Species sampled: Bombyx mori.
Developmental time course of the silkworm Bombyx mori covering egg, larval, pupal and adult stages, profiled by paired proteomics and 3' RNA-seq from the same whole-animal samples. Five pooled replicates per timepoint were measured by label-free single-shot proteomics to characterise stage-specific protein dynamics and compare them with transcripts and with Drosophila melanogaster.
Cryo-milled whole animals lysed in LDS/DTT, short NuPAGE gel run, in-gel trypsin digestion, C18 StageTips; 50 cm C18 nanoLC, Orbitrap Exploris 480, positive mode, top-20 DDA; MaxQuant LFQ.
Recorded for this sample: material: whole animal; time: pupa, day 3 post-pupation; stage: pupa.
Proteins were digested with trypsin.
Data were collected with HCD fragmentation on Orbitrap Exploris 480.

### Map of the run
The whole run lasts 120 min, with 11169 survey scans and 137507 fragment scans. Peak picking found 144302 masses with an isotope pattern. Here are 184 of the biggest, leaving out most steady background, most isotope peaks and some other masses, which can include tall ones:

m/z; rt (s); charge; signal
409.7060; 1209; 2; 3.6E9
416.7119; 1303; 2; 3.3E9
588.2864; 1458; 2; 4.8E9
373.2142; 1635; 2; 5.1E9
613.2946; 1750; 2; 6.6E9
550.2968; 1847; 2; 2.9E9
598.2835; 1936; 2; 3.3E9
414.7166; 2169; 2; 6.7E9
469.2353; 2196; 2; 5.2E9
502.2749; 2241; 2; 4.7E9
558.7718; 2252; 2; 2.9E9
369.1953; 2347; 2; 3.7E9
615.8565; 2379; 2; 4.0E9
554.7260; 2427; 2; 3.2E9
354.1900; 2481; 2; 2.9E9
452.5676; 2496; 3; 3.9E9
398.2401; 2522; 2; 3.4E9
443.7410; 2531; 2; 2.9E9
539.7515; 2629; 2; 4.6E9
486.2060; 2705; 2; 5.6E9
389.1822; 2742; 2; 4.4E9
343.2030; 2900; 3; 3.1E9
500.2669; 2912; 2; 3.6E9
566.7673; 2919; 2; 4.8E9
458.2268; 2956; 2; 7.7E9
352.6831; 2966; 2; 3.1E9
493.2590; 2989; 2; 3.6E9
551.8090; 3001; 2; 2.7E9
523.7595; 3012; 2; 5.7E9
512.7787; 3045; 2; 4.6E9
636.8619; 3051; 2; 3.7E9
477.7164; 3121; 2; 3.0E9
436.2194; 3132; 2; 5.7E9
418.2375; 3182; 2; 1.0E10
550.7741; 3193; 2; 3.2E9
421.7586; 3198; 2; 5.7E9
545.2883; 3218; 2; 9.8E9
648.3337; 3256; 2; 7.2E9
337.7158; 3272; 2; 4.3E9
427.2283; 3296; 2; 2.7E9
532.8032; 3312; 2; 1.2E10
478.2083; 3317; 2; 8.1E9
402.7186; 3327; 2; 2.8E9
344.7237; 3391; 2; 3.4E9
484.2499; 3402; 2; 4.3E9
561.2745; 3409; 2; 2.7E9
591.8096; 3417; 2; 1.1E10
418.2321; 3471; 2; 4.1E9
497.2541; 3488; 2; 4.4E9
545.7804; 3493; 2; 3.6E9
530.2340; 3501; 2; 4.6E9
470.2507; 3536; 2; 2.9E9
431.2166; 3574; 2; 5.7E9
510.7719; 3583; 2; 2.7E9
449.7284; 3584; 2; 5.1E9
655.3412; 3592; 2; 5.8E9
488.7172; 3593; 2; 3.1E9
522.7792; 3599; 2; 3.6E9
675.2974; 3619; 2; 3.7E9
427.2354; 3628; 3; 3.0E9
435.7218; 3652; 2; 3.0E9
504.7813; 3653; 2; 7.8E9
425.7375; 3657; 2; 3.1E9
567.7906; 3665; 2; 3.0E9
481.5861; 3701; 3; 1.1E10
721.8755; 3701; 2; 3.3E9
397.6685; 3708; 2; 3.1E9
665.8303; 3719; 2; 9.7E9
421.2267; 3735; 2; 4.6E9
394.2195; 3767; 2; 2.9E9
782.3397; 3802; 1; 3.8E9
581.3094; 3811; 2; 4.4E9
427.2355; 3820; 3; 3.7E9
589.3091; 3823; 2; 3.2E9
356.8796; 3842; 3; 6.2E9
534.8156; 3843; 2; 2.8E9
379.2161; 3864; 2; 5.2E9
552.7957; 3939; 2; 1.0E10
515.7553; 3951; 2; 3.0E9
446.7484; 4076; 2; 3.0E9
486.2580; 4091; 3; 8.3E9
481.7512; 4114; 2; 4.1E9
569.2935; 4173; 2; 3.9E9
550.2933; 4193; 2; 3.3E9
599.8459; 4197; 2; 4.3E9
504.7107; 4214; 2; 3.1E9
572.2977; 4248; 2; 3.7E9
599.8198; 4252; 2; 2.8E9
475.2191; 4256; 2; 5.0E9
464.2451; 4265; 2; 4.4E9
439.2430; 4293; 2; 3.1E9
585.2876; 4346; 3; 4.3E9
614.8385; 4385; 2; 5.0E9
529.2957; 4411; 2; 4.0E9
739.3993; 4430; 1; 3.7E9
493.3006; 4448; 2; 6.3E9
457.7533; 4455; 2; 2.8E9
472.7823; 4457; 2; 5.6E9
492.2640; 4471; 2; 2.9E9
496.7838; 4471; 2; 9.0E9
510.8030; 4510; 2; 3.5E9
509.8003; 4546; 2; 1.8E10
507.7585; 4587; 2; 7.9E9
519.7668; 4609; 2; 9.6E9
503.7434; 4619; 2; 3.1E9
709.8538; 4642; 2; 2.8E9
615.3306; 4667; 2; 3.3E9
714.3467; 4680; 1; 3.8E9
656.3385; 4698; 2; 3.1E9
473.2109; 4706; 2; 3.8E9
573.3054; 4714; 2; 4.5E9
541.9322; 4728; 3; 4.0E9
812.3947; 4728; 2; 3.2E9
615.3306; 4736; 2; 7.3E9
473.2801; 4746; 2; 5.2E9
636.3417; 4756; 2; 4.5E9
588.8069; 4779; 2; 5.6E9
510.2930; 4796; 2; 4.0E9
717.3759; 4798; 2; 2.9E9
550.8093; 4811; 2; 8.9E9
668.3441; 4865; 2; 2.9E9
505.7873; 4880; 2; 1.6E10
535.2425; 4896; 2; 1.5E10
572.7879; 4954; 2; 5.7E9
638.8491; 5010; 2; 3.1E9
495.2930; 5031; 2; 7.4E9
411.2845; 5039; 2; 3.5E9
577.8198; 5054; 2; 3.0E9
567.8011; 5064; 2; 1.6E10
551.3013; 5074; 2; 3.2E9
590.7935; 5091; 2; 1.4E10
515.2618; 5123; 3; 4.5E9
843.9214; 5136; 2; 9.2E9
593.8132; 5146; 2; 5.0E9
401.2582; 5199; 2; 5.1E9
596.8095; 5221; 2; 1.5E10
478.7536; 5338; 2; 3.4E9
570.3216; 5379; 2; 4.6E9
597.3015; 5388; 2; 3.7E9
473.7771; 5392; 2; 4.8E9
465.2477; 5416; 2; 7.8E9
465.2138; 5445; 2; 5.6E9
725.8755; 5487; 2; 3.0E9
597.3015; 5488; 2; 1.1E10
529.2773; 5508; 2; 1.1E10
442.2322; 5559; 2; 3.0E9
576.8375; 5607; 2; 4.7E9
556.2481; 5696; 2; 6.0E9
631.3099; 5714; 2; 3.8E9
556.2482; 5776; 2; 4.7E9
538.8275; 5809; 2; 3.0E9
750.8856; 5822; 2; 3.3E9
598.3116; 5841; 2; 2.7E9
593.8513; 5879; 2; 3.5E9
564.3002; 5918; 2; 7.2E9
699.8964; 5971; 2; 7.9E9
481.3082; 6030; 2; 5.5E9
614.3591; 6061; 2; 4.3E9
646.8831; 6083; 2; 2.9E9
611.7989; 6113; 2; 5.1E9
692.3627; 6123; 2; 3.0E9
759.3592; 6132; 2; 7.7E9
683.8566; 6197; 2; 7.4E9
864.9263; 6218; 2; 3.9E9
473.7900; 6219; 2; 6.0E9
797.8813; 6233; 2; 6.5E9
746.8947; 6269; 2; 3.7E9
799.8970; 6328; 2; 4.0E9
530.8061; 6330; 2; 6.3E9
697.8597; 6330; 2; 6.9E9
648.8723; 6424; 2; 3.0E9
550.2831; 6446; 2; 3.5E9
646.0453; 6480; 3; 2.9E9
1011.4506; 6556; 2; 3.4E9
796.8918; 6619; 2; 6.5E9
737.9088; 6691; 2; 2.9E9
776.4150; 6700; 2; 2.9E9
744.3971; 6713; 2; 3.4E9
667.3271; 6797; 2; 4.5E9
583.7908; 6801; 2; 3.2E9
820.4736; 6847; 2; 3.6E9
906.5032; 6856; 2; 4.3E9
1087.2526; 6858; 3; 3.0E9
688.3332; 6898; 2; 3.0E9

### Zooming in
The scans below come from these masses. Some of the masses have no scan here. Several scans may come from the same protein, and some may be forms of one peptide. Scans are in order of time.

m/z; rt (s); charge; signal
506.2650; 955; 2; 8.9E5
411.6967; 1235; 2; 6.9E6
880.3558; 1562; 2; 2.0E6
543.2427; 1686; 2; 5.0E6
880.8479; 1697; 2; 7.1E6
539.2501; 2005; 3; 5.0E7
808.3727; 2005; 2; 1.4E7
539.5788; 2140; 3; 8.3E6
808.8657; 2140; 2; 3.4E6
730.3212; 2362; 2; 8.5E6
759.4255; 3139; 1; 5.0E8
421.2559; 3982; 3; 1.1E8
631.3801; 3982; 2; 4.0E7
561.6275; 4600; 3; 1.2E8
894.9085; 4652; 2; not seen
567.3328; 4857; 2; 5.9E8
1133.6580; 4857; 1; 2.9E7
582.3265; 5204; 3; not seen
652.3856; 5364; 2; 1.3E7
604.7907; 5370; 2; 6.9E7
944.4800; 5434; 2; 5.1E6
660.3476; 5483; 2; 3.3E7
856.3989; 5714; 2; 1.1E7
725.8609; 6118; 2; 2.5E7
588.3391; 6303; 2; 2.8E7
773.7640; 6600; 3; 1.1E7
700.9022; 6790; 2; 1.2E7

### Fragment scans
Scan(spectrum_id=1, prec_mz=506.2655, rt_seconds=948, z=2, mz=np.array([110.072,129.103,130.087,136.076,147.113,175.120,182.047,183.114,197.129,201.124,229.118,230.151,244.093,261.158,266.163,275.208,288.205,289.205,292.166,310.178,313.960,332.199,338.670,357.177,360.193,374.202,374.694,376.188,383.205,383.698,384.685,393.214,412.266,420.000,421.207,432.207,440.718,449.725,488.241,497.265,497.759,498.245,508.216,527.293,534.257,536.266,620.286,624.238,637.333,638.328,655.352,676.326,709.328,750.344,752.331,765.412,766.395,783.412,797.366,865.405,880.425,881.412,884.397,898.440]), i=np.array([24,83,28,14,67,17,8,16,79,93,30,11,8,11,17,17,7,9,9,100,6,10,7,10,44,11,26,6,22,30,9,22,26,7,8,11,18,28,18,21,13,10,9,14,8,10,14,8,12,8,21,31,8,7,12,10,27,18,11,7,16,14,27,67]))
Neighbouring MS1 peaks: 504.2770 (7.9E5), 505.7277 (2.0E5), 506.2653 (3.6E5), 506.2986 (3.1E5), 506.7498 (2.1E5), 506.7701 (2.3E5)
Explained peaks: no assignments
Likeliest peptide: none found

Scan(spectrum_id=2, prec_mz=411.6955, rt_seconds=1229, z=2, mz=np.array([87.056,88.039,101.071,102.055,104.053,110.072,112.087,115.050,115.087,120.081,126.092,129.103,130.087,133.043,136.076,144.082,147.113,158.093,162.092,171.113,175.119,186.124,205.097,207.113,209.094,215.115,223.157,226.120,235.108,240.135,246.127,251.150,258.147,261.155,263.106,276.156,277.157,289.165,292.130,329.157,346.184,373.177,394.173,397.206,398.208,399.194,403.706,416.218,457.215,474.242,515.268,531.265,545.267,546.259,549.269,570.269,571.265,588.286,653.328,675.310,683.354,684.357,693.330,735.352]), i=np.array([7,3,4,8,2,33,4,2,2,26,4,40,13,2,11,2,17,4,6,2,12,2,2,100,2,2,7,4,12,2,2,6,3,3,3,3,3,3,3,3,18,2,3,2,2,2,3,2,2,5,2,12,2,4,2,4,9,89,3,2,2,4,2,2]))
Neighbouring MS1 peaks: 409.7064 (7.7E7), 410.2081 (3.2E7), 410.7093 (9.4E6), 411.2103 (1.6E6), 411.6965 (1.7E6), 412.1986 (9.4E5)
Explained peaks:
y1 175.119
y3 289.165
y4 346.184
y5 474.242
y6 531.265
y7 588.286
y8 735.352
b2 235.108
b3 292.130
y1-NH3 158.093
y2-NH3 215.115
y4-NH3 329.157
y5-NH3 457.215
y7-NH3 571.265
a2 207.113
int(GG-CO) 87.056
int(GG) 115.050
int(FG) 205.097
immonium Q 101.071
immonium R-NH3 112.087
immonium F 120.081
Likeliest peptide: SFGGQGGGR
Confidence in the match: very high
Source protein: RRM domain-containing protein (733137, A0A8R2G9Y2)

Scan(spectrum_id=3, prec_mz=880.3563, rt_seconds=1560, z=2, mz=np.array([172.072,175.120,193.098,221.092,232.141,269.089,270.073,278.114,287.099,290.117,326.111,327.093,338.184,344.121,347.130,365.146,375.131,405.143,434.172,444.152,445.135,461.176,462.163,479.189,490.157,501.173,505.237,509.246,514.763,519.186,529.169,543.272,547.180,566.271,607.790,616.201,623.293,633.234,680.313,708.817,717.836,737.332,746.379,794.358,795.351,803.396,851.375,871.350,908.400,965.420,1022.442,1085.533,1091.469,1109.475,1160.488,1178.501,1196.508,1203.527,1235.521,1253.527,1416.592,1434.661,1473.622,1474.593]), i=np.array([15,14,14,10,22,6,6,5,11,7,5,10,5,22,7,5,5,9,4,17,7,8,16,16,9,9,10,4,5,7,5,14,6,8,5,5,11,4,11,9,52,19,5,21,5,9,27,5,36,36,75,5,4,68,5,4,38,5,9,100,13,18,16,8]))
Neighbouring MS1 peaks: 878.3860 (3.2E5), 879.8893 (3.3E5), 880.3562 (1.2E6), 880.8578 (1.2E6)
Explained peaks:
y1 175.120
y2 338.184
y4 509.246
y5 566.271
y6 623.293
y7 680.313
y8 737.332
y9 794.358
y10 851.375
y11 908.400
y12 965.420
y13 1022.442
y14 1109.475
y15 1196.508
y16 1253.527
y17 1416.592
y18 1473.622
b2 172.072
b3 287.099
b4 344.121
y14-H2O 1091.469
y15-H2O 1178.501
y16-H2O 1235.521
b3-H2O 269.089
b3-NH3 270.073
b4-H2O 326.111
b4-NH3 327.093
b5-NH3 490.157
b6-NH3 547.180
b7-H2O 633.234
p-H2O^2+ 871.350
int(GY-CO) 193.098
int(GY) 221.092
int(NY) 278.114
int(GYGS) 365.146
Likeliest peptide: NGDGYGSSGGGGGGGGGGNYR
Confidence in the match: very high
Source protein: RRM domain-containing protein (733137, A0A8R2G9Y2)

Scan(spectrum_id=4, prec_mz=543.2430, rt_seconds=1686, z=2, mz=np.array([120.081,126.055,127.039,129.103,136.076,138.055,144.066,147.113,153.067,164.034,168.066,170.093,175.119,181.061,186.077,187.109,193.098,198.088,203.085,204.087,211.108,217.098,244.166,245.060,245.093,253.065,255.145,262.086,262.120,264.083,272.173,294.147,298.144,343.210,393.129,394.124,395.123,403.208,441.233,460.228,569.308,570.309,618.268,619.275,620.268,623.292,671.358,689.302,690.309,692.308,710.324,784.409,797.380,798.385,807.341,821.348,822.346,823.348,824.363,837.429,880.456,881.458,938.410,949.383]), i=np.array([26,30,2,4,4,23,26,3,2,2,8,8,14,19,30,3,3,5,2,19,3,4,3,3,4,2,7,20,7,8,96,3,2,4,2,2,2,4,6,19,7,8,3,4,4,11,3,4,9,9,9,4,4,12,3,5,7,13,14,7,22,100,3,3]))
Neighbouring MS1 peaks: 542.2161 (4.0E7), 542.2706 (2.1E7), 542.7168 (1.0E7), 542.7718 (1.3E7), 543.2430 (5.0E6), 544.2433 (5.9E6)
Explained peaks:
y1 175.119
y5 403.208
y6 460.228
y7 623.292
y8 710.324
y9 824.363
y10 938.410
b2 262.120
y8-H2O 692.308
y9-NH3 807.341
b2-NH3 245.093
immonium F 120.081
immonium Y 136.076
Likeliest peptide: FNNSYGGGGGR
Confidence in the match: very high
Source protein: RRM domain-containing protein (733137, A0A8R2G9Y2)

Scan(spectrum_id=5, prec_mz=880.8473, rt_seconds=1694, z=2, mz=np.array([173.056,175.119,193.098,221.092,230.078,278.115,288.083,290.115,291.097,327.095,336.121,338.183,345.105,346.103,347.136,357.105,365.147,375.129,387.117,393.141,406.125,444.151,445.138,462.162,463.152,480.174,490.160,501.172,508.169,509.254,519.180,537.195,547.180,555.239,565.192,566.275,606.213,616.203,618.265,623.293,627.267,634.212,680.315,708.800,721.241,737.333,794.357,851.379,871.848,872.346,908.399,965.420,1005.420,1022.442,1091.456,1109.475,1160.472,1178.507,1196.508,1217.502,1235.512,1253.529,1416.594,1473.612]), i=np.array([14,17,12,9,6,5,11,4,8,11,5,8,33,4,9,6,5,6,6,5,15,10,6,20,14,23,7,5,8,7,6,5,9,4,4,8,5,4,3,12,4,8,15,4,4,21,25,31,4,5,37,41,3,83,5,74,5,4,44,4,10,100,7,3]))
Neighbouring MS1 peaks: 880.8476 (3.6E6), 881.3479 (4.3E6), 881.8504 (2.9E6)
Compared with scan 3, the neutral mass is about 0.98 Da heavier. Shared peaks include scan 3's y11, y12, y13, y14, y15, y16, y17 and y18. Shifted by that mass: that scan's b2 to 173.056, b3 to 288.083, b4 to 345.105.
Explained peaks:
y1 175.119
y2 338.183
y4 509.254
y5 566.275
y6 623.293
y7 680.315
y8 737.333
y9 794.357
y10 851.379
y11 908.399
y12 965.420
y13 1022.442
y14 1109.475
y14^2+ 555.239
y15 1196.508
y16 1253.529
y16^2+ 627.267
y17 1416.594
y17^2+ 708.800
y18 1473.612
b2 173.056
b3 288.083
b4 345.105
b5 508.169
b6 565.192
y13-NH3 1005.420
y14-H2O 1091.456
y15-H2O 1178.507
y16-H2O 1235.512
y16-H2O^2+ 618.265
b4-H2O 327.095
b5-H2O 490.160
b6-H2O 547.180
b7-H2O 634.212
b8-H2O 721.241
a5 480.174
a6 537.195
p-H2O^2+ 871.848
int(GY-CO) 193.098
int(GY) 221.092
int(GDG) 230.078
int(NY) 278.115
int(DGY) 336.121
int(GYGS) 365.147
int(GDGY) 393.141
p-H2O^2+ isotope 872.346
Likeliest peptide: N(+0.98)GDGYGSSGGGGGGGGGGNYR
Confidence in the match: very high
Source protein: RRM domain-containing protein (733137, A0A8R2G9Y2)

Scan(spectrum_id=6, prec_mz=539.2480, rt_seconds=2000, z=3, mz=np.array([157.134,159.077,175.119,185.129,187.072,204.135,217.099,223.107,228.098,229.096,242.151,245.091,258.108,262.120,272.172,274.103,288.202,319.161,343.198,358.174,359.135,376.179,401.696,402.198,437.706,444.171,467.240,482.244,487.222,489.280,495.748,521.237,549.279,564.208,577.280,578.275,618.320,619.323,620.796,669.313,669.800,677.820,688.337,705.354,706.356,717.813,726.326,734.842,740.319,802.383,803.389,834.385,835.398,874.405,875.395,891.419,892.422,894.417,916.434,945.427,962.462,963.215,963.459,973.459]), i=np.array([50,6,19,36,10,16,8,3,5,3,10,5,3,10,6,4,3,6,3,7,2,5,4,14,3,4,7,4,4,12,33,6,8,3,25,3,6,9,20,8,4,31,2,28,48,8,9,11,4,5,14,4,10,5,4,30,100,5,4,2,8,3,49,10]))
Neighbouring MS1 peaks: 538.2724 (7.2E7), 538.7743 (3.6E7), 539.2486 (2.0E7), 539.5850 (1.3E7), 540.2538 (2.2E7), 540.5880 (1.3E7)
Explained peaks:
y1 175.119
y4 549.279
y9^2+ 467.240
y10^2+ 495.748
y11^2+ 577.280
y12^2+ 620.796
y13^2+ 677.820
y14^2+ 734.842
b2 262.120
y9-NH3 916.434
y10-NH3 973.459
y14-NH3^2+ 726.326
b2-NH3 245.091
b3-NH3 359.135
int(GGGG) 229.096
Likeliest peptide: FNNSYGGGGGRPYNR
Confidence in the match: high
Source protein: RRM domain-containing protein (733137, A0A8R2G9Y2)

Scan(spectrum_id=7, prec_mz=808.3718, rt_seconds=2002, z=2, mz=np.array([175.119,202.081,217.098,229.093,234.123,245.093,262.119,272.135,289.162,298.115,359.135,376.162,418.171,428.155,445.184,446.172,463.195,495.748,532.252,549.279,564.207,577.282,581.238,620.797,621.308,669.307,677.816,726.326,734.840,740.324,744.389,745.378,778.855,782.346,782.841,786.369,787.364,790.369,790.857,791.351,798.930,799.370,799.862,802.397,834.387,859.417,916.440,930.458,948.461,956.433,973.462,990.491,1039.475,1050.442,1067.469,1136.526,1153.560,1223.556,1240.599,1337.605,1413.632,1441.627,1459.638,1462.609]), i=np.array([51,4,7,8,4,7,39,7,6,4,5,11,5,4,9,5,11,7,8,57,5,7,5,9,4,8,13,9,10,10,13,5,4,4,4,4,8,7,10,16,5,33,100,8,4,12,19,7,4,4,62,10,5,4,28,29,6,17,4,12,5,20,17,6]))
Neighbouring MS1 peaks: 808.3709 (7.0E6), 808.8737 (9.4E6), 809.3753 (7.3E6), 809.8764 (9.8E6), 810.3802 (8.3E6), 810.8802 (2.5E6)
The same neutral mass as scan 6, at another charge and at about the same time. Shared peaks include that scan's b2, y1, y4, y10^2+, y11^2+, y12^2+, y13^2+ and y14^2+.
Explained peaks:
y1 175.119
y2 289.162
y4 549.279
y10 990.491
y10^2+ 495.748
y11 1153.560
y11^2+ 577.282
y12^2+ 620.797
y13^2+ 677.816
y14^2+ 734.840
b2 262.119
b3 376.162
b4 463.195
b11 1067.469
b14 1441.627
y2-NH3 272.135
y4-NH3 532.252
y6-NH3 745.378
y7-NH3 802.397
y8-NH3 859.417
y9-NH3 916.440
y10-NH3 973.462
y11-NH3 1136.526
y12-NH3 1223.556
y13-NH3 1337.605
y13-NH3^2+ 669.307
y14-NH3^2+ 726.326
b2-NH3 245.093
b3-NH3 359.135
b4-H2O 445.184
b4-NH3 446.172
b11-NH3 1050.442
a2 234.123
a11 1039.475
a14 1413.632
p-H2O^2+ 799.370
p-NH3^2+ 799.862
int(NS) 202.081
int(NN) 229.093
Likeliest peptide: FNNSYGGGGGRPYNR
Confidence in the match: very high
Source protein: RRM domain-containing protein (733137, A0A8R2G9Y2)

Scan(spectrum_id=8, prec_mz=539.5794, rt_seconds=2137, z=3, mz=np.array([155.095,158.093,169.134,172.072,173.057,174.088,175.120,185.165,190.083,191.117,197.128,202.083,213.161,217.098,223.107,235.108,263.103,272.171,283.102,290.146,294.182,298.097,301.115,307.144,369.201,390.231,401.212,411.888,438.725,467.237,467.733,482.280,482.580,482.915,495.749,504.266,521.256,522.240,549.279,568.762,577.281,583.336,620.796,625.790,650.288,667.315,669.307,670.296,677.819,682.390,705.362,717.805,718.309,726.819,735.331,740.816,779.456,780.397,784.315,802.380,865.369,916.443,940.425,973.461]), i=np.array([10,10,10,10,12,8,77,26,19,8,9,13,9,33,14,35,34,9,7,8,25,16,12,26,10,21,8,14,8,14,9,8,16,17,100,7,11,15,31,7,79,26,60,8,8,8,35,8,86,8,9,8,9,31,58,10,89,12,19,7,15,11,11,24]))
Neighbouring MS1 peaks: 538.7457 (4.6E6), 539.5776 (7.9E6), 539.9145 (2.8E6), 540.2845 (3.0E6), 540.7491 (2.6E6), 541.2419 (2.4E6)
Compared with scan 7, this peptide measures about 0.99 Da heavier. Recurring here: scan 7's y1, y4, y10^2+, y11^2+, y12^2+ and y13^2+. Moved by the same mass, divided by the ion's charge: that scan's b2 to 263.103, y14^2+ to 735.331.
Explained peaks:
y1 175.120
y4 549.279
y8^2+ 438.725
y9^2+ 467.237
y10^2+ 495.749
y11^2+ 577.281
y12^2+ 620.796
y13^2+ 677.819
y14^2+ 735.331
b2 263.103
y1-NH3 158.093
y9-NH3 916.443
y10-NH3 973.461
y11-NH3^2+ 568.762
y13-NH3^2+ 669.307
y14-NH3^2+ 726.819
a2 235.108
int(GGG) 172.072
int(NS-CO) 174.088
int(NS) 202.083
Likeliest peptide: FN(+0.98)NSYGGGGGRPYNR
Confidence in the match: very high
Source protein: RRM domain-containing protein (733137, A0A8R2G9Y2)

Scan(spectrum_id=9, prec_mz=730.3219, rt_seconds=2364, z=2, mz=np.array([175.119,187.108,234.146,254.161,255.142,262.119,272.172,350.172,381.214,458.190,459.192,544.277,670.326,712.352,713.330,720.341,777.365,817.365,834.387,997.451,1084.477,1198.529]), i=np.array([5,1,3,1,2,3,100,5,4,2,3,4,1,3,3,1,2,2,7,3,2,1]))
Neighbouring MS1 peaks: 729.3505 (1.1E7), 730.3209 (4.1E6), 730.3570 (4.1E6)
Relative to scan 7, this peptide measures about 156.10 Da lighter. Recurring here: scan 7's b2. Shifted by that mass: scan 7's y10 to 834.387 (y9 here), y11 to 997.451 (y10 here).
Explained peaks:
y7 720.341
y8 777.365
y9 834.387
y10 997.451
y11 1084.477
y12 1198.529
b2 262.119
y9-NH3 817.365
Likeliest peptide: FNNSYGGGGGRPYN
Confidence in the match: high
Source protein: RRM domain-containing protein (733137, A0A8R2G9Y2)

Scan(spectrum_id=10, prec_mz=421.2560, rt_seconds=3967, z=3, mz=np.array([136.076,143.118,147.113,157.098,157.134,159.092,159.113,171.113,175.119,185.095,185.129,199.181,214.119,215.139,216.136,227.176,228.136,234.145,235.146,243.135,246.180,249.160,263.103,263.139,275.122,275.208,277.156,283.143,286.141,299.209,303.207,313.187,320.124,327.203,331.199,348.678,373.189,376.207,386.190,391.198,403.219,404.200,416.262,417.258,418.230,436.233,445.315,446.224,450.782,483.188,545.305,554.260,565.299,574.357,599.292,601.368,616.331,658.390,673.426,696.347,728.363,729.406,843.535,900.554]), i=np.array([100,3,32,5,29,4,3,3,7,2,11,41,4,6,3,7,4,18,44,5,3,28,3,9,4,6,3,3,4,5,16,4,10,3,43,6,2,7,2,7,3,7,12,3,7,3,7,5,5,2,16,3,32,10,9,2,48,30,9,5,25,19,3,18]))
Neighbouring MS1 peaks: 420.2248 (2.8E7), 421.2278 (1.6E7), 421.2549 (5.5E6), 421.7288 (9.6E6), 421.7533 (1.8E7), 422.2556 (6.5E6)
Explained peaks:
y1 147.113
y2 275.208
y4 445.315
y5 574.357
y6 673.426
y8 843.535
y9 900.554
y9^2+ 450.782
b2 263.139
a2 235.146
int(VGG) 214.119
int(GGL) 228.136
int(VEG) 286.141
int(GIK) 299.209
int(VGGL) 327.203
immonium Y 136.076
Likeliest peptide: VYVGGLVEGIKK
Confidence in the match: very high
Source protein: RRM domain-containing protein (733137, A0A8R2G9Y2)

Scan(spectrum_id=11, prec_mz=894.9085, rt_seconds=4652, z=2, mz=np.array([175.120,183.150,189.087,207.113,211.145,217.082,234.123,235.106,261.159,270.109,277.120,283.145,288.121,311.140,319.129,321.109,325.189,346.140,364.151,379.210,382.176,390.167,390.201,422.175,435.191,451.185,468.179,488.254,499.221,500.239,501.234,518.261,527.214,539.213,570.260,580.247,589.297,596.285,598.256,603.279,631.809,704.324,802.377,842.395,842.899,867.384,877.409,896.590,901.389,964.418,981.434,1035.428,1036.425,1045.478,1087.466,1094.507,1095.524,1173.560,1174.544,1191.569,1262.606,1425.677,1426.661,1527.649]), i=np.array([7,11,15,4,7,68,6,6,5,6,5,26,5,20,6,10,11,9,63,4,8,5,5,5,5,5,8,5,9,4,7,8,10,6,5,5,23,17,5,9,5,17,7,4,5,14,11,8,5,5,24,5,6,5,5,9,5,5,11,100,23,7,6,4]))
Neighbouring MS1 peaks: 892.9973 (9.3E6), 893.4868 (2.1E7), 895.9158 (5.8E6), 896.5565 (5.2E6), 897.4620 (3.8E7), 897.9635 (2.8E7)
Explained peaks:
y3 390.201
y4 518.261
y5 589.297
y6 704.324
y7 867.384
y8 981.434
y9 1094.507
y10 1191.569
y10^2+ 596.285
y11 1262.606
y11^2+ 631.809
y12 1425.677
b2 217.082
b3 364.151
b4 527.214
b5 598.256
y4-H2O 500.239
y4-NH3 501.234
y8-NH3 964.418
y10-H2O 1173.560
y10-NH3 1174.544
y14-H2O^2+ 842.395
b3-H2O 346.140
b5-H2O 580.247
a2 189.087
a4 499.221
a5 570.260
int(PL-CO) 183.150
int(YA-CO) 207.113
int(PL) 211.145
int(YA) 235.106
int(EF) 277.120
int(FY-CO) 283.145
int(FY) 311.140
int(PLN) 325.189
int(FYA) 382.176
int(PLNY) 488.254
int(PLNYD) 603.279
y14-H2O^2+ isotope 842.899
Likeliest peptide: SEFYAPLNYDAQNEK
Confidence in the match: very high
Source protein: GDP-fucose protein O-fucosyltransferase 1 (pofut1, Q00P42)

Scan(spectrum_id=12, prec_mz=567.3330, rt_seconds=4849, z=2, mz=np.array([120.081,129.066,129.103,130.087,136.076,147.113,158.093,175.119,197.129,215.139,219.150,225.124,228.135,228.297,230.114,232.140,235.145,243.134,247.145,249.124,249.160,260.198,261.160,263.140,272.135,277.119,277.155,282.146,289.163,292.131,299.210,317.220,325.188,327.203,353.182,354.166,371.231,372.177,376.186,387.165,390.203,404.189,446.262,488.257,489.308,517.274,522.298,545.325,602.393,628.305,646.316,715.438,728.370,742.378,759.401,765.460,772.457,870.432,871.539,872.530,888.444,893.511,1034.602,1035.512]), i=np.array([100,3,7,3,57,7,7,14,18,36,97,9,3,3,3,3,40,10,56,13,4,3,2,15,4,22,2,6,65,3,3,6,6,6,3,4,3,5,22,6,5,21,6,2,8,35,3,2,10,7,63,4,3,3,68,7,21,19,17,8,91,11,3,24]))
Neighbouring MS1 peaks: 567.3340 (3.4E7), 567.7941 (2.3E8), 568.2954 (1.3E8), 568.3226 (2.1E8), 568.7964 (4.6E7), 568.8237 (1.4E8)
Compared with scan 10, the neutral mass is about 128.09 Da lighter. Recurring here: that scan's b2 and y1. Moved by the same mass: scan 10's y4 to 317.220 (y3 here), y5 to 446.262 (y4 here), y6 to 545.325 (y5 here), y8 to 715.438 (y7 here), y9 to 772.457 (y8 here).
Explained peaks:
y1 147.113
y2 260.198
y3 317.220
y4 446.262
y5 545.325
y7 715.438
y8 772.457
y9 871.539
y10 1034.602
b2 263.140
y1-H2O 129.103
y1-NH3 130.087
y3-H2O 299.210
a2 235.145
immonium Y 136.076
Likeliest peptide: VYVGGLVEGIK
Confidence in the match: very high
Source protein: RRM domain-containing protein (733137, A0A8R2G9Y2)
Apparently also in the isolation window: VFEIEIDGGR, charge 2, m/z 567.79; its peaks: y1 175.119, y2 232.140, b2 247.145, y3 289.163, b3 376.186, y4 404.189, y5 517.274, y6 646.316, y7 759.401, y8 888.444, y9 1035.512

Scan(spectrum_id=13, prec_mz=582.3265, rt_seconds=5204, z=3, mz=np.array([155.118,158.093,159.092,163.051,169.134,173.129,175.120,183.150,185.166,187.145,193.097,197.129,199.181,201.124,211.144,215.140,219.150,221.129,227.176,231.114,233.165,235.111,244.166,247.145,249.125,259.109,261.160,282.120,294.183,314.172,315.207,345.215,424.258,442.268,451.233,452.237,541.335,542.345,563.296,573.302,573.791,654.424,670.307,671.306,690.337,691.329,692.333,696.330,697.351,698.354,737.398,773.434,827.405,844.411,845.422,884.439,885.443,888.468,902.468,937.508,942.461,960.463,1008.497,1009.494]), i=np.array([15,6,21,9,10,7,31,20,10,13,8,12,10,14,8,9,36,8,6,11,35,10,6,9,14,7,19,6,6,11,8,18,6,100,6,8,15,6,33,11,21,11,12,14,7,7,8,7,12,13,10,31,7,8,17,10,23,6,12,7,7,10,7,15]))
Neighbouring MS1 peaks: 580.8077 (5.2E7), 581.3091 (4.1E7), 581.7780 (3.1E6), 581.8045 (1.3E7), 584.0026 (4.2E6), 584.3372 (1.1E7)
Explained peaks:
y3 345.215
y4 442.268
y5 541.335
y6 654.424
b2 247.145
y4-H2O 424.258
b9-H2O 960.463
a2 219.150
int(SGH) 282.120
int(VPP) 294.183
Likeliest peptide: FVSGHTFTTLIVPPTK
Confidence in the match: high
Source protein: FAD dependent oxidoreductase domain-containing protein (A0A8R2AM48)

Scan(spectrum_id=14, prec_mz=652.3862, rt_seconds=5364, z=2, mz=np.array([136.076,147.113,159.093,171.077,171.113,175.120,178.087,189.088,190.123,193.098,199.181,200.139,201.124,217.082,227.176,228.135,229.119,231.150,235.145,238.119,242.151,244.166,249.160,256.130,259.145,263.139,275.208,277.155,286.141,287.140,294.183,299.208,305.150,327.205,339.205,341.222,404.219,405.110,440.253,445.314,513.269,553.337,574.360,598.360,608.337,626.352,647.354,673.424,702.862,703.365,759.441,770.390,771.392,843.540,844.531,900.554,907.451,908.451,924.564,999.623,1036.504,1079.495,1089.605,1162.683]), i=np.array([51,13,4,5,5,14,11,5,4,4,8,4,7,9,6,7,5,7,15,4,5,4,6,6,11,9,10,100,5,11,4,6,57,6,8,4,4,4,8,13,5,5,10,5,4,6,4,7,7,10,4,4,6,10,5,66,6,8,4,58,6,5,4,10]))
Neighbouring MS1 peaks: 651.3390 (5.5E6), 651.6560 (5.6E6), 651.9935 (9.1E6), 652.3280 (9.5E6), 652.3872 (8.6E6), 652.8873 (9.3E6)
Compared with scan 10, the neutral mass is about 42.01 Da heavier. Recurring here: that scan's y1, y2, y4, y5, y6, y8 and y9. Moved by the same mass: that scan's b2 to 305.150.
Explained peaks:
y1 147.113
y2 275.208
y4 445.314
y5 574.360
y6 673.424
y8 843.540
y9 900.554
y10 999.623
y11 1162.683
b2 305.150
b3 404.219
b2-H2O 287.140
a2 277.155
int(GL) 171.113
int(VE-CO) 201.124
int(GGL) 228.135
int(VE) 229.119
int(YV-CO) 235.145
int(YV) 263.139
int(VEG) 286.141
int(GIK) 299.208
int(VGGL) 327.205
immonium Y 136.076
Likeliest peptide: (+42.01)-VYVGGLVEGIKK
Confidence in the match: moderate
Source protein: RRM domain-containing protein (733137, A0A8R2G9Y2), if the peptide is right

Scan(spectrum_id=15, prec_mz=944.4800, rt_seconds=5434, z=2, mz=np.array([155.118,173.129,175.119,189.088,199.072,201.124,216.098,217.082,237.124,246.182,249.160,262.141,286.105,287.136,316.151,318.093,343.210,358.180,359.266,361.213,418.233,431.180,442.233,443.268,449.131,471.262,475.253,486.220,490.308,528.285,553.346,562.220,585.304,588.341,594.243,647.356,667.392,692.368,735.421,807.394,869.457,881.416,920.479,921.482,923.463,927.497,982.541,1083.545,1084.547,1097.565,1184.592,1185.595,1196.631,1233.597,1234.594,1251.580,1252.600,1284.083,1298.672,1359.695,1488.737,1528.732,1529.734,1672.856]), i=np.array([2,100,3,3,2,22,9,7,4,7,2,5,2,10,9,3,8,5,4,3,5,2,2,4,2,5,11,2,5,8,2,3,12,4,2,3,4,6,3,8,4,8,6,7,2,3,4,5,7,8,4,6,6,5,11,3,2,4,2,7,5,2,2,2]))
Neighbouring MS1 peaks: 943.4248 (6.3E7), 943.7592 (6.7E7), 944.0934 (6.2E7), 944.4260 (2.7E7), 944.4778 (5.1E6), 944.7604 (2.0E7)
Explained peaks:
y1 175.119
y3 343.210
y5 553.346
y6 667.392
y8 869.457
y9 982.541
y10 1097.565
y11 1196.631
y12 1359.695
y13 1488.737
y15 1672.856
b2 216.098
b3 287.136
b2-NH3 199.072
b14-NH3 1528.732
b14-NH3 isotope 1529.734
Likeliest peptide: SQALEYVDLSDNPIPAR
Confidence in the match: very high
Source protein: Death-associated small cytoplasmic leucine-rich protein (DSCLP, B9VTR9)

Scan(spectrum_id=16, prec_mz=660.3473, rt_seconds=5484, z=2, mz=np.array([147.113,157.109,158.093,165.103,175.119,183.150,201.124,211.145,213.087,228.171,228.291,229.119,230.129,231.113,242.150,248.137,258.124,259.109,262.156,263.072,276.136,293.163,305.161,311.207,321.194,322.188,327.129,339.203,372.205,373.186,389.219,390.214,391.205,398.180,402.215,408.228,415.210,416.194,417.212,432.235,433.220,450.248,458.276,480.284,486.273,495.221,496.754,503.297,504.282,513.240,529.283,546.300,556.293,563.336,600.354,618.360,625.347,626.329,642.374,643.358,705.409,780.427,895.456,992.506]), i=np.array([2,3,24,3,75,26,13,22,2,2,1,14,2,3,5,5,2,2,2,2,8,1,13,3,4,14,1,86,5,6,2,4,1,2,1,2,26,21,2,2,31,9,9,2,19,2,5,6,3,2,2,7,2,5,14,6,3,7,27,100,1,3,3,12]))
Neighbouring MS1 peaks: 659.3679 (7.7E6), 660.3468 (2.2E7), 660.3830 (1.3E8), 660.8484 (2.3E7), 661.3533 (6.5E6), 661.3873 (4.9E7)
Explained peaks:
y1 147.113
y4 480.284
y7 780.427
y8 895.456
y9 992.506
y9^2+ 496.754
b2 229.119
y2-H2O 228.171
a2 201.124
Likeliest peptide: DLVPDNSVFSVK
Confidence in the match: high
Source protein: FAD dependent oxidoreductase domain-containing protein (A0A8R2AM48)

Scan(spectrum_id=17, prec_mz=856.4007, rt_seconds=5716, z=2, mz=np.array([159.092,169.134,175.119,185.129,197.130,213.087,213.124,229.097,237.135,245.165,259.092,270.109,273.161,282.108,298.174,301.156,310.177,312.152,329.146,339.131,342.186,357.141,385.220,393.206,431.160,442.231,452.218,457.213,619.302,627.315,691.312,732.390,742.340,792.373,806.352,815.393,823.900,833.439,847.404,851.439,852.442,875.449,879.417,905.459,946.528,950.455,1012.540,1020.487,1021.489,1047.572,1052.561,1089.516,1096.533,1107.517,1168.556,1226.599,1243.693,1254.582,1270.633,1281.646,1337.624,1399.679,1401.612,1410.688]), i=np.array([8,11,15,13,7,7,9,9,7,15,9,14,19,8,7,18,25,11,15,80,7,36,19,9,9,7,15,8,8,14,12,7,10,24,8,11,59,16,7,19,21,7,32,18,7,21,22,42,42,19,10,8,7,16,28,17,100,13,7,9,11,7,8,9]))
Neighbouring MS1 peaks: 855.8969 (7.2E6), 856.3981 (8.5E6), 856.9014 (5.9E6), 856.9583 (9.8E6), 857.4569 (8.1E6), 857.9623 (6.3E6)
Explained peaks:
y1 175.119
y7 879.417
y8 950.455
y9 1021.489
y10 1168.556
y11 1281.646
b4 431.160
b6 691.312
b3-H2O 282.108
p-H2O^2+ 847.404
Likeliest peptide: DSPMLFAAPQC(+57.02)VGYR
Confidence in the match: high
Source protein: GDP-fucose protein O-fucosyltransferase 1 (pofut1, Q00P42)
Apparently also in the isolation window: RLDMFELDSFM(+15.99)YK, charge 2, m/z 855.90; its peaks: y2 310.177, b3 385.220, y3 457.213, b6 792.373, b7 905.459, b8 1020.487, b9 1107.517, b10 1254.582, b11 1401.612

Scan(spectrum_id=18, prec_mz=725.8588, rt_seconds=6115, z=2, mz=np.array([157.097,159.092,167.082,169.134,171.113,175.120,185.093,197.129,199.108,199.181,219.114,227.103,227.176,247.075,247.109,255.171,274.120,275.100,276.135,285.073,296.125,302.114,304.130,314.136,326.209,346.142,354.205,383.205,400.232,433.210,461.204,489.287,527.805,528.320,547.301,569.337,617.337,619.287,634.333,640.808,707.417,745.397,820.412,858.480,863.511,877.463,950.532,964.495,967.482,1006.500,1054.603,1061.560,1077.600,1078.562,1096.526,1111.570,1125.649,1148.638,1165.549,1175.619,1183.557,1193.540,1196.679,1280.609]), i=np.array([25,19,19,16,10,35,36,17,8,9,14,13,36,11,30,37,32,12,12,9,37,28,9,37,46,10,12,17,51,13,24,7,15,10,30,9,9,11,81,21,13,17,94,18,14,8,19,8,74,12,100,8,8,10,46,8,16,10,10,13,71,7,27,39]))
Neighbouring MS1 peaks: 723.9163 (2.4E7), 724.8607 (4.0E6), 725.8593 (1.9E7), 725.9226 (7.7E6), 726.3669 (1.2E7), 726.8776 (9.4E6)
Explained peaks:
y1 175.120
y3 400.232
y4 547.301
y5 634.333
y6 820.412
y7 967.482
y8 1096.526
y9 1183.557
y10 1280.609
y10^2+ 640.808
b2 171.113
y3-NH3 383.205
y9-H2O 1165.549
int(PSE-H2O) 296.125
int(PSE) 314.136
int(PSEF) 461.204
immonium W 159.092
Likeliest peptide: GLPSEFWSFPQR
Confidence in the match: very high
Source protein: GDP-fucose protein O-fucosyltransferase 1 (pofut1, Q00P42)

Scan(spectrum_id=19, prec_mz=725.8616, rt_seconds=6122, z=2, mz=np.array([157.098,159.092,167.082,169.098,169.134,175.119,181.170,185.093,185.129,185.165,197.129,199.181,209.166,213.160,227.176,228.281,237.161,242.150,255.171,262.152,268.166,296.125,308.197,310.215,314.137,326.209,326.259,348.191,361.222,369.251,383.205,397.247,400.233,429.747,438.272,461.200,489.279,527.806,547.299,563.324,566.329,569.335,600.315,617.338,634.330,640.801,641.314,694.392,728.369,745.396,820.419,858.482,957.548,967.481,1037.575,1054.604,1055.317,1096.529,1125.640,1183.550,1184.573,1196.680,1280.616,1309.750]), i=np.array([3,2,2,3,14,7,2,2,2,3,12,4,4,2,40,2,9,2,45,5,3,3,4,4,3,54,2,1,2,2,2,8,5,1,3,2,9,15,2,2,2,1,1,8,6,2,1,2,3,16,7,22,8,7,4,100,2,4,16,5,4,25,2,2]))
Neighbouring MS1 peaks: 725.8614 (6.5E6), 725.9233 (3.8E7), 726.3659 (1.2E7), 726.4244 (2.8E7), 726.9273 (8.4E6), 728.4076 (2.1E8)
The same precursor as scan 18 and at about the same time. Shared peaks include that scan's y4, y5, y6, y7, y8, y9, y10 and y10^2+.
Explained peaks:
y1 175.119
y3 400.233
y4 547.299
y5 634.330
y6 820.419
y7 967.481
y8 1096.529
y9 1183.550
y10 1280.616
y10^2+ 640.801
b3 268.166
y3-NH3 383.205
immonium W 159.092
Likeliest peptide: GLPSEFWSFPQR
Confidence in the match: high
Source protein: GDP-fucose protein O-fucosyltransferase 1 (pofut1, Q00P42)

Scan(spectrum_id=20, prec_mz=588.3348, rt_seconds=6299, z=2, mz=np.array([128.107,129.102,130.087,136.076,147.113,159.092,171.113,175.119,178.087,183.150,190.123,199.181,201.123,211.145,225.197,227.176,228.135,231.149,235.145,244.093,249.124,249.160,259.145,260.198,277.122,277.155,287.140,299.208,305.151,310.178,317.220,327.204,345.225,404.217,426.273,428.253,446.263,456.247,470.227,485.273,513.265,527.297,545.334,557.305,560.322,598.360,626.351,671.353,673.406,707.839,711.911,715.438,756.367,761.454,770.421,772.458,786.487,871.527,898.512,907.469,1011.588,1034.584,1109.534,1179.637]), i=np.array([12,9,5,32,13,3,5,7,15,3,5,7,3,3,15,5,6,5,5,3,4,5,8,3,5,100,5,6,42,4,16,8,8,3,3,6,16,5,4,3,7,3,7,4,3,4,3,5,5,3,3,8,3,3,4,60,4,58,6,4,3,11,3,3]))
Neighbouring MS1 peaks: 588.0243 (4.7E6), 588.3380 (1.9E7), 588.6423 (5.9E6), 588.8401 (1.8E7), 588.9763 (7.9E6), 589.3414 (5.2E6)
Compared with scan 12, this peptide measures about 42.00 Da heavier. Recurring here: scan 12's y2, y3, y4, y5, y7, y8, y9 and y10. Shifted by that mass: scan 12's b2 to 305.151.
Explained peaks:
y1 147.113
y2 260.198
y3 317.220
y4 446.263
y5 545.334
y7 715.438
y8 772.458
y9 871.527
y10 1034.584
b2 305.151
b3 404.217
y1-H2O 129.102
y1-NH3 130.087
y3-H2O 299.208
y4-H2O 428.253
b2-H2O 287.140
a2 277.155
int(GL) 171.113
int(GGL) 228.135
int(VGGL) 327.204
immonium Y 136.076
Likeliest peptide: (+42.01)-VYVGGLVEGIK
Confidence in the match: high
Source protein: RRM domain-containing protein (733137, A0A8R2G9Y2)

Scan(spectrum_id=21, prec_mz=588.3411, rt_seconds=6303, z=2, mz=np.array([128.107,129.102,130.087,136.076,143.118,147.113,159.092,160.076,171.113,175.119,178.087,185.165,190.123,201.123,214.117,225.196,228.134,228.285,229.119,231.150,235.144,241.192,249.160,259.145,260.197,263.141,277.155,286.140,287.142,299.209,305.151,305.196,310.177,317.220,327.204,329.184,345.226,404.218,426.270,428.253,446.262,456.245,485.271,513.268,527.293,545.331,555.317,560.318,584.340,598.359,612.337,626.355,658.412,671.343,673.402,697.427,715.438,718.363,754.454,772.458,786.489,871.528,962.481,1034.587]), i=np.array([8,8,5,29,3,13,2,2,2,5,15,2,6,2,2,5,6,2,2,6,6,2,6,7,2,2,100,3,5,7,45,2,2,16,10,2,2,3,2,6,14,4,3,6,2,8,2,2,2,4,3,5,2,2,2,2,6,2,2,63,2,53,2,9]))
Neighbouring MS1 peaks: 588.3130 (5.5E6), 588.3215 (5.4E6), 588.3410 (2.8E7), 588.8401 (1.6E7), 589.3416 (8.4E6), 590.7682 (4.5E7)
Same precursor as scan 20 and at about the same time. The peaks in common include scan 20's y2, y3, y4, y5, y7, y8, y9 and y10.
Explained peaks:
y1 147.113
y2 260.197
y3 317.220
y4 446.262
y5 545.331
y6 658.412
y7 715.438
y8 772.458
y9 871.528
y10 1034.587
b2 305.151
b3 404.218
y1-H2O 129.102
y1-NH3 130.087
y3-H2O 299.209
y4-H2O 428.253
y7-H2O 697.427
y8-H2O 754.454
b2-H2O 287.142
a2 277.155
int(GL-CO) 143.118
int(GL) 171.113
int(VE-CO) 201.123
int(VGG) 214.117
int(GGL) 228.134
int(VE) 229.119
int(YV-CO) 235.144
int(YV) 263.141
int(VEG) 286.140
int(VGGL) 327.204
immonium Y 136.076
Likeliest peptide: (+42.01)-VYVGGLVEGIK
Confidence in the match: high
Source protein: RRM domain-containing protein (733137, A0A8R2G9Y2)

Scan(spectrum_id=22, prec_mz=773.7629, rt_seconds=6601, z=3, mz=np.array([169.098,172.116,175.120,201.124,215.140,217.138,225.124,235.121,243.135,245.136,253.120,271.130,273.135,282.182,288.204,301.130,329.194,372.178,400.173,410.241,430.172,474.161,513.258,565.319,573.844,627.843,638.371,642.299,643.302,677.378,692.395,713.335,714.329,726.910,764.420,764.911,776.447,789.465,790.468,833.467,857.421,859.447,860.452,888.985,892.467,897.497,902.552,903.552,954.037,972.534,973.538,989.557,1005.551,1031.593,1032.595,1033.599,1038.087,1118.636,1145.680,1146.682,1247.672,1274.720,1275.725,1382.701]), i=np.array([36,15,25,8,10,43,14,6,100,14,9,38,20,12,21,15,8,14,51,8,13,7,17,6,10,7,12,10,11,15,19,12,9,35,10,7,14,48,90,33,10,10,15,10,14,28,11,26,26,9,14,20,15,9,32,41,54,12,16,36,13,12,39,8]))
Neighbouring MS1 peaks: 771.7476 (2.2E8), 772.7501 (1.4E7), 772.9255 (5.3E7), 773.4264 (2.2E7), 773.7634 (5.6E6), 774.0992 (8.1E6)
Explained peaks:
y1 175.120
y3 329.194
y11^2+ 627.843
y12^2+ 677.378
y13^2+ 726.910
y14^2+ 776.447
y15^2+ 833.467
y16^2+ 897.497
y17^2+ 954.037
y18^2+ 989.557
y19^2+ 1038.087
y19^3+ 692.395
b2 245.136
y6-NH3 638.371
y16-NH3^2+ 888.985
b11-H2O 1146.682
a2 217.138
int(LPA) 282.182
int(PALQ) 410.241
int(NEW) 430.172
Likeliest peptide: MLPALQNVVVVNEWAGLRPGR
Confidence in the match: very high
Source protein: FAD dependent oxidoreductase domain-containing protein (A0A8R2AM48)

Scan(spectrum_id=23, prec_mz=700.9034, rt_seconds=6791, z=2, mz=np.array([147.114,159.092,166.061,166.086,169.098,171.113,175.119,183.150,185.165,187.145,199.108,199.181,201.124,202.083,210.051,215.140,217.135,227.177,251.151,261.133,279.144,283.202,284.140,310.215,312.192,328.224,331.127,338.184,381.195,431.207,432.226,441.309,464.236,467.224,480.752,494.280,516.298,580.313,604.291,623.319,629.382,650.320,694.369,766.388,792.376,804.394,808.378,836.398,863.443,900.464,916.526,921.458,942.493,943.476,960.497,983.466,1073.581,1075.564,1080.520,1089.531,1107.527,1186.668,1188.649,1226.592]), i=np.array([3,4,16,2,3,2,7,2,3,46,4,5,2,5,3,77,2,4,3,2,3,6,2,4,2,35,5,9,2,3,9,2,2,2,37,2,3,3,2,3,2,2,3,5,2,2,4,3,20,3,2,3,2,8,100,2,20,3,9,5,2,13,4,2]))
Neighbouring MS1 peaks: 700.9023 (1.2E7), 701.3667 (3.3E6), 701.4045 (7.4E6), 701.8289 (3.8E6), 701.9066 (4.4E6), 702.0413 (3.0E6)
Explained peaks:
y1 175.119
y2 338.184
y3 467.224
y4 580.313
y5 766.388
y6 863.443
y6^2+ 432.226
y7 960.497
y7^2+ 480.752
y8 1073.581
y9 1186.668
b2 215.140
b3 328.224
b4 441.309
y7-H2O 942.493
y7-NH3 943.476
b3-H2O 310.215
a2 187.145
int(LI-CO) 199.181
int(LI) 227.177
int(PW) 284.140
int(PPW) 381.195
int(LPPW) 494.280
int(PPWIE) 623.319
immonium W 159.092
Likeliest peptide: TLILPPWIEYR
Confidence in the match: very high
Source protein: GDP-fucose protein O-fucosyltransferase 1 (pofut1, Q00P42)

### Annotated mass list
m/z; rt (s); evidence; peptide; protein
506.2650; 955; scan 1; not assigned; -
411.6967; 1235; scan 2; SFGGQGGGR; RRM domain-containing protein (A0A8R2G9Y2)
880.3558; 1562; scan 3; NGDGYGSSGGGGGGGGGGNYR; RRM domain-containing protein (A0A8R2G9Y2)
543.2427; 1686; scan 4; FNNSYGGGGGR; RRM domain-containing protein (A0A8R2G9Y2)
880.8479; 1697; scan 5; N(+0.98)GDGYGSSGGGGGGGGGGNYR; RRM domain-containing protein (A0A8R2G9Y2)
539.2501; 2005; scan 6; FNNSYGGGGGRPYNR; RRM domain-containing protein (A0A8R2G9Y2)
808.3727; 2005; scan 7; FNNSYGGGGGRPYNR; RRM domain-containing protein (A0A8R2G9Y2)
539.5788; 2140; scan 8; FN(+0.98)NSYGGGGGRPYNR; RRM domain-containing protein (A0A8R2G9Y2)
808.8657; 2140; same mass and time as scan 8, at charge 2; FN(+0.98)NSYGGGGGRPYNR; RRM domain-containing protein (A0A8R2G9Y2)
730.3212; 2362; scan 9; FNNSYGGGGGRPYN; RRM domain-containing protein (A0A8R2G9Y2)
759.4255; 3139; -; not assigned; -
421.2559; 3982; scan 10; VYVGGLVEGIKK; RRM domain-containing protein (A0A8R2G9Y2)
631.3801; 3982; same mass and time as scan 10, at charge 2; VYVGGLVEGIKK; RRM domain-containing protein (A0A8R2G9Y2)
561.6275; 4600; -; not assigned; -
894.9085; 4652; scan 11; SEFYAPLNYDAQNEK; pofut1
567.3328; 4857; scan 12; VYVGGLVEGIK; RRM domain-containing protein (A0A8R2G9Y2)
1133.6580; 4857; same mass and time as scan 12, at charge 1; VYVGGLVEGIK; RRM domain-containing protein (A0A8R2G9Y2)
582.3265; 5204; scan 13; FVSGHTFTTLIVPPTK; FAD dependent oxidoreductase domain-containing protein (A0A8R2AM48)
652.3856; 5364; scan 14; (+42.01)-VYVGGLVEGIKK (uncertain); RRM domain-containing protein (A0A8R2G9Y2), if the peptide is right
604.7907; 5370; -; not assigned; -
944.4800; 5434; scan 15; SQALEYVDLSDNPIPAR; DSCLP
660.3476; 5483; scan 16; DLVPDNSVFSVK; FAD dependent oxidoreductase domain-containing protein (A0A8R2AM48)
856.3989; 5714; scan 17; DSPMLFAAPQC(+57.02)VGYR; pofut1
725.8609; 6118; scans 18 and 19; GLPSEFWSFPQR; pofut1
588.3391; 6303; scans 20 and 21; (+42.01)-VYVGGLVEGIK; RRM domain-containing protein (A0A8R2G9Y2)
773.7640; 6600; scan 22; MLPALQNVVVVNEWAGLRPGR; FAD dependent oxidoreductase domain-containing protein (A0A8R2AM48)
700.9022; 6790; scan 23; TLILPPWIEYR; pofut1

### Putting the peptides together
- Scans 2, 3, 4, 5, 6, 7, 8, 9, 10, 12, 20 and 21: 7 peptides of RRM domain-containing protein (733137, A0A8R2G9Y2). These scans cover residues 8-19 and 101-145 of its 153 residues. Scan 14 may belong here too.
- Scans 11, 17, 18, 19 and 23: 4 peptides of GDP-fucose protein O-fucosyltransferase 1 (pofut1, Q00P42). These scans cover residues 56-66, 150-164, 246-260 and 366-377 of its 385 residues.
- Scans 13, 16 and 22: 3 peptides of FAD dependent oxidoreductase domain-containing protein (A0A8R2AM48). These scans cover residues 130-145, 190-201 and 262-282 of its 337 residues.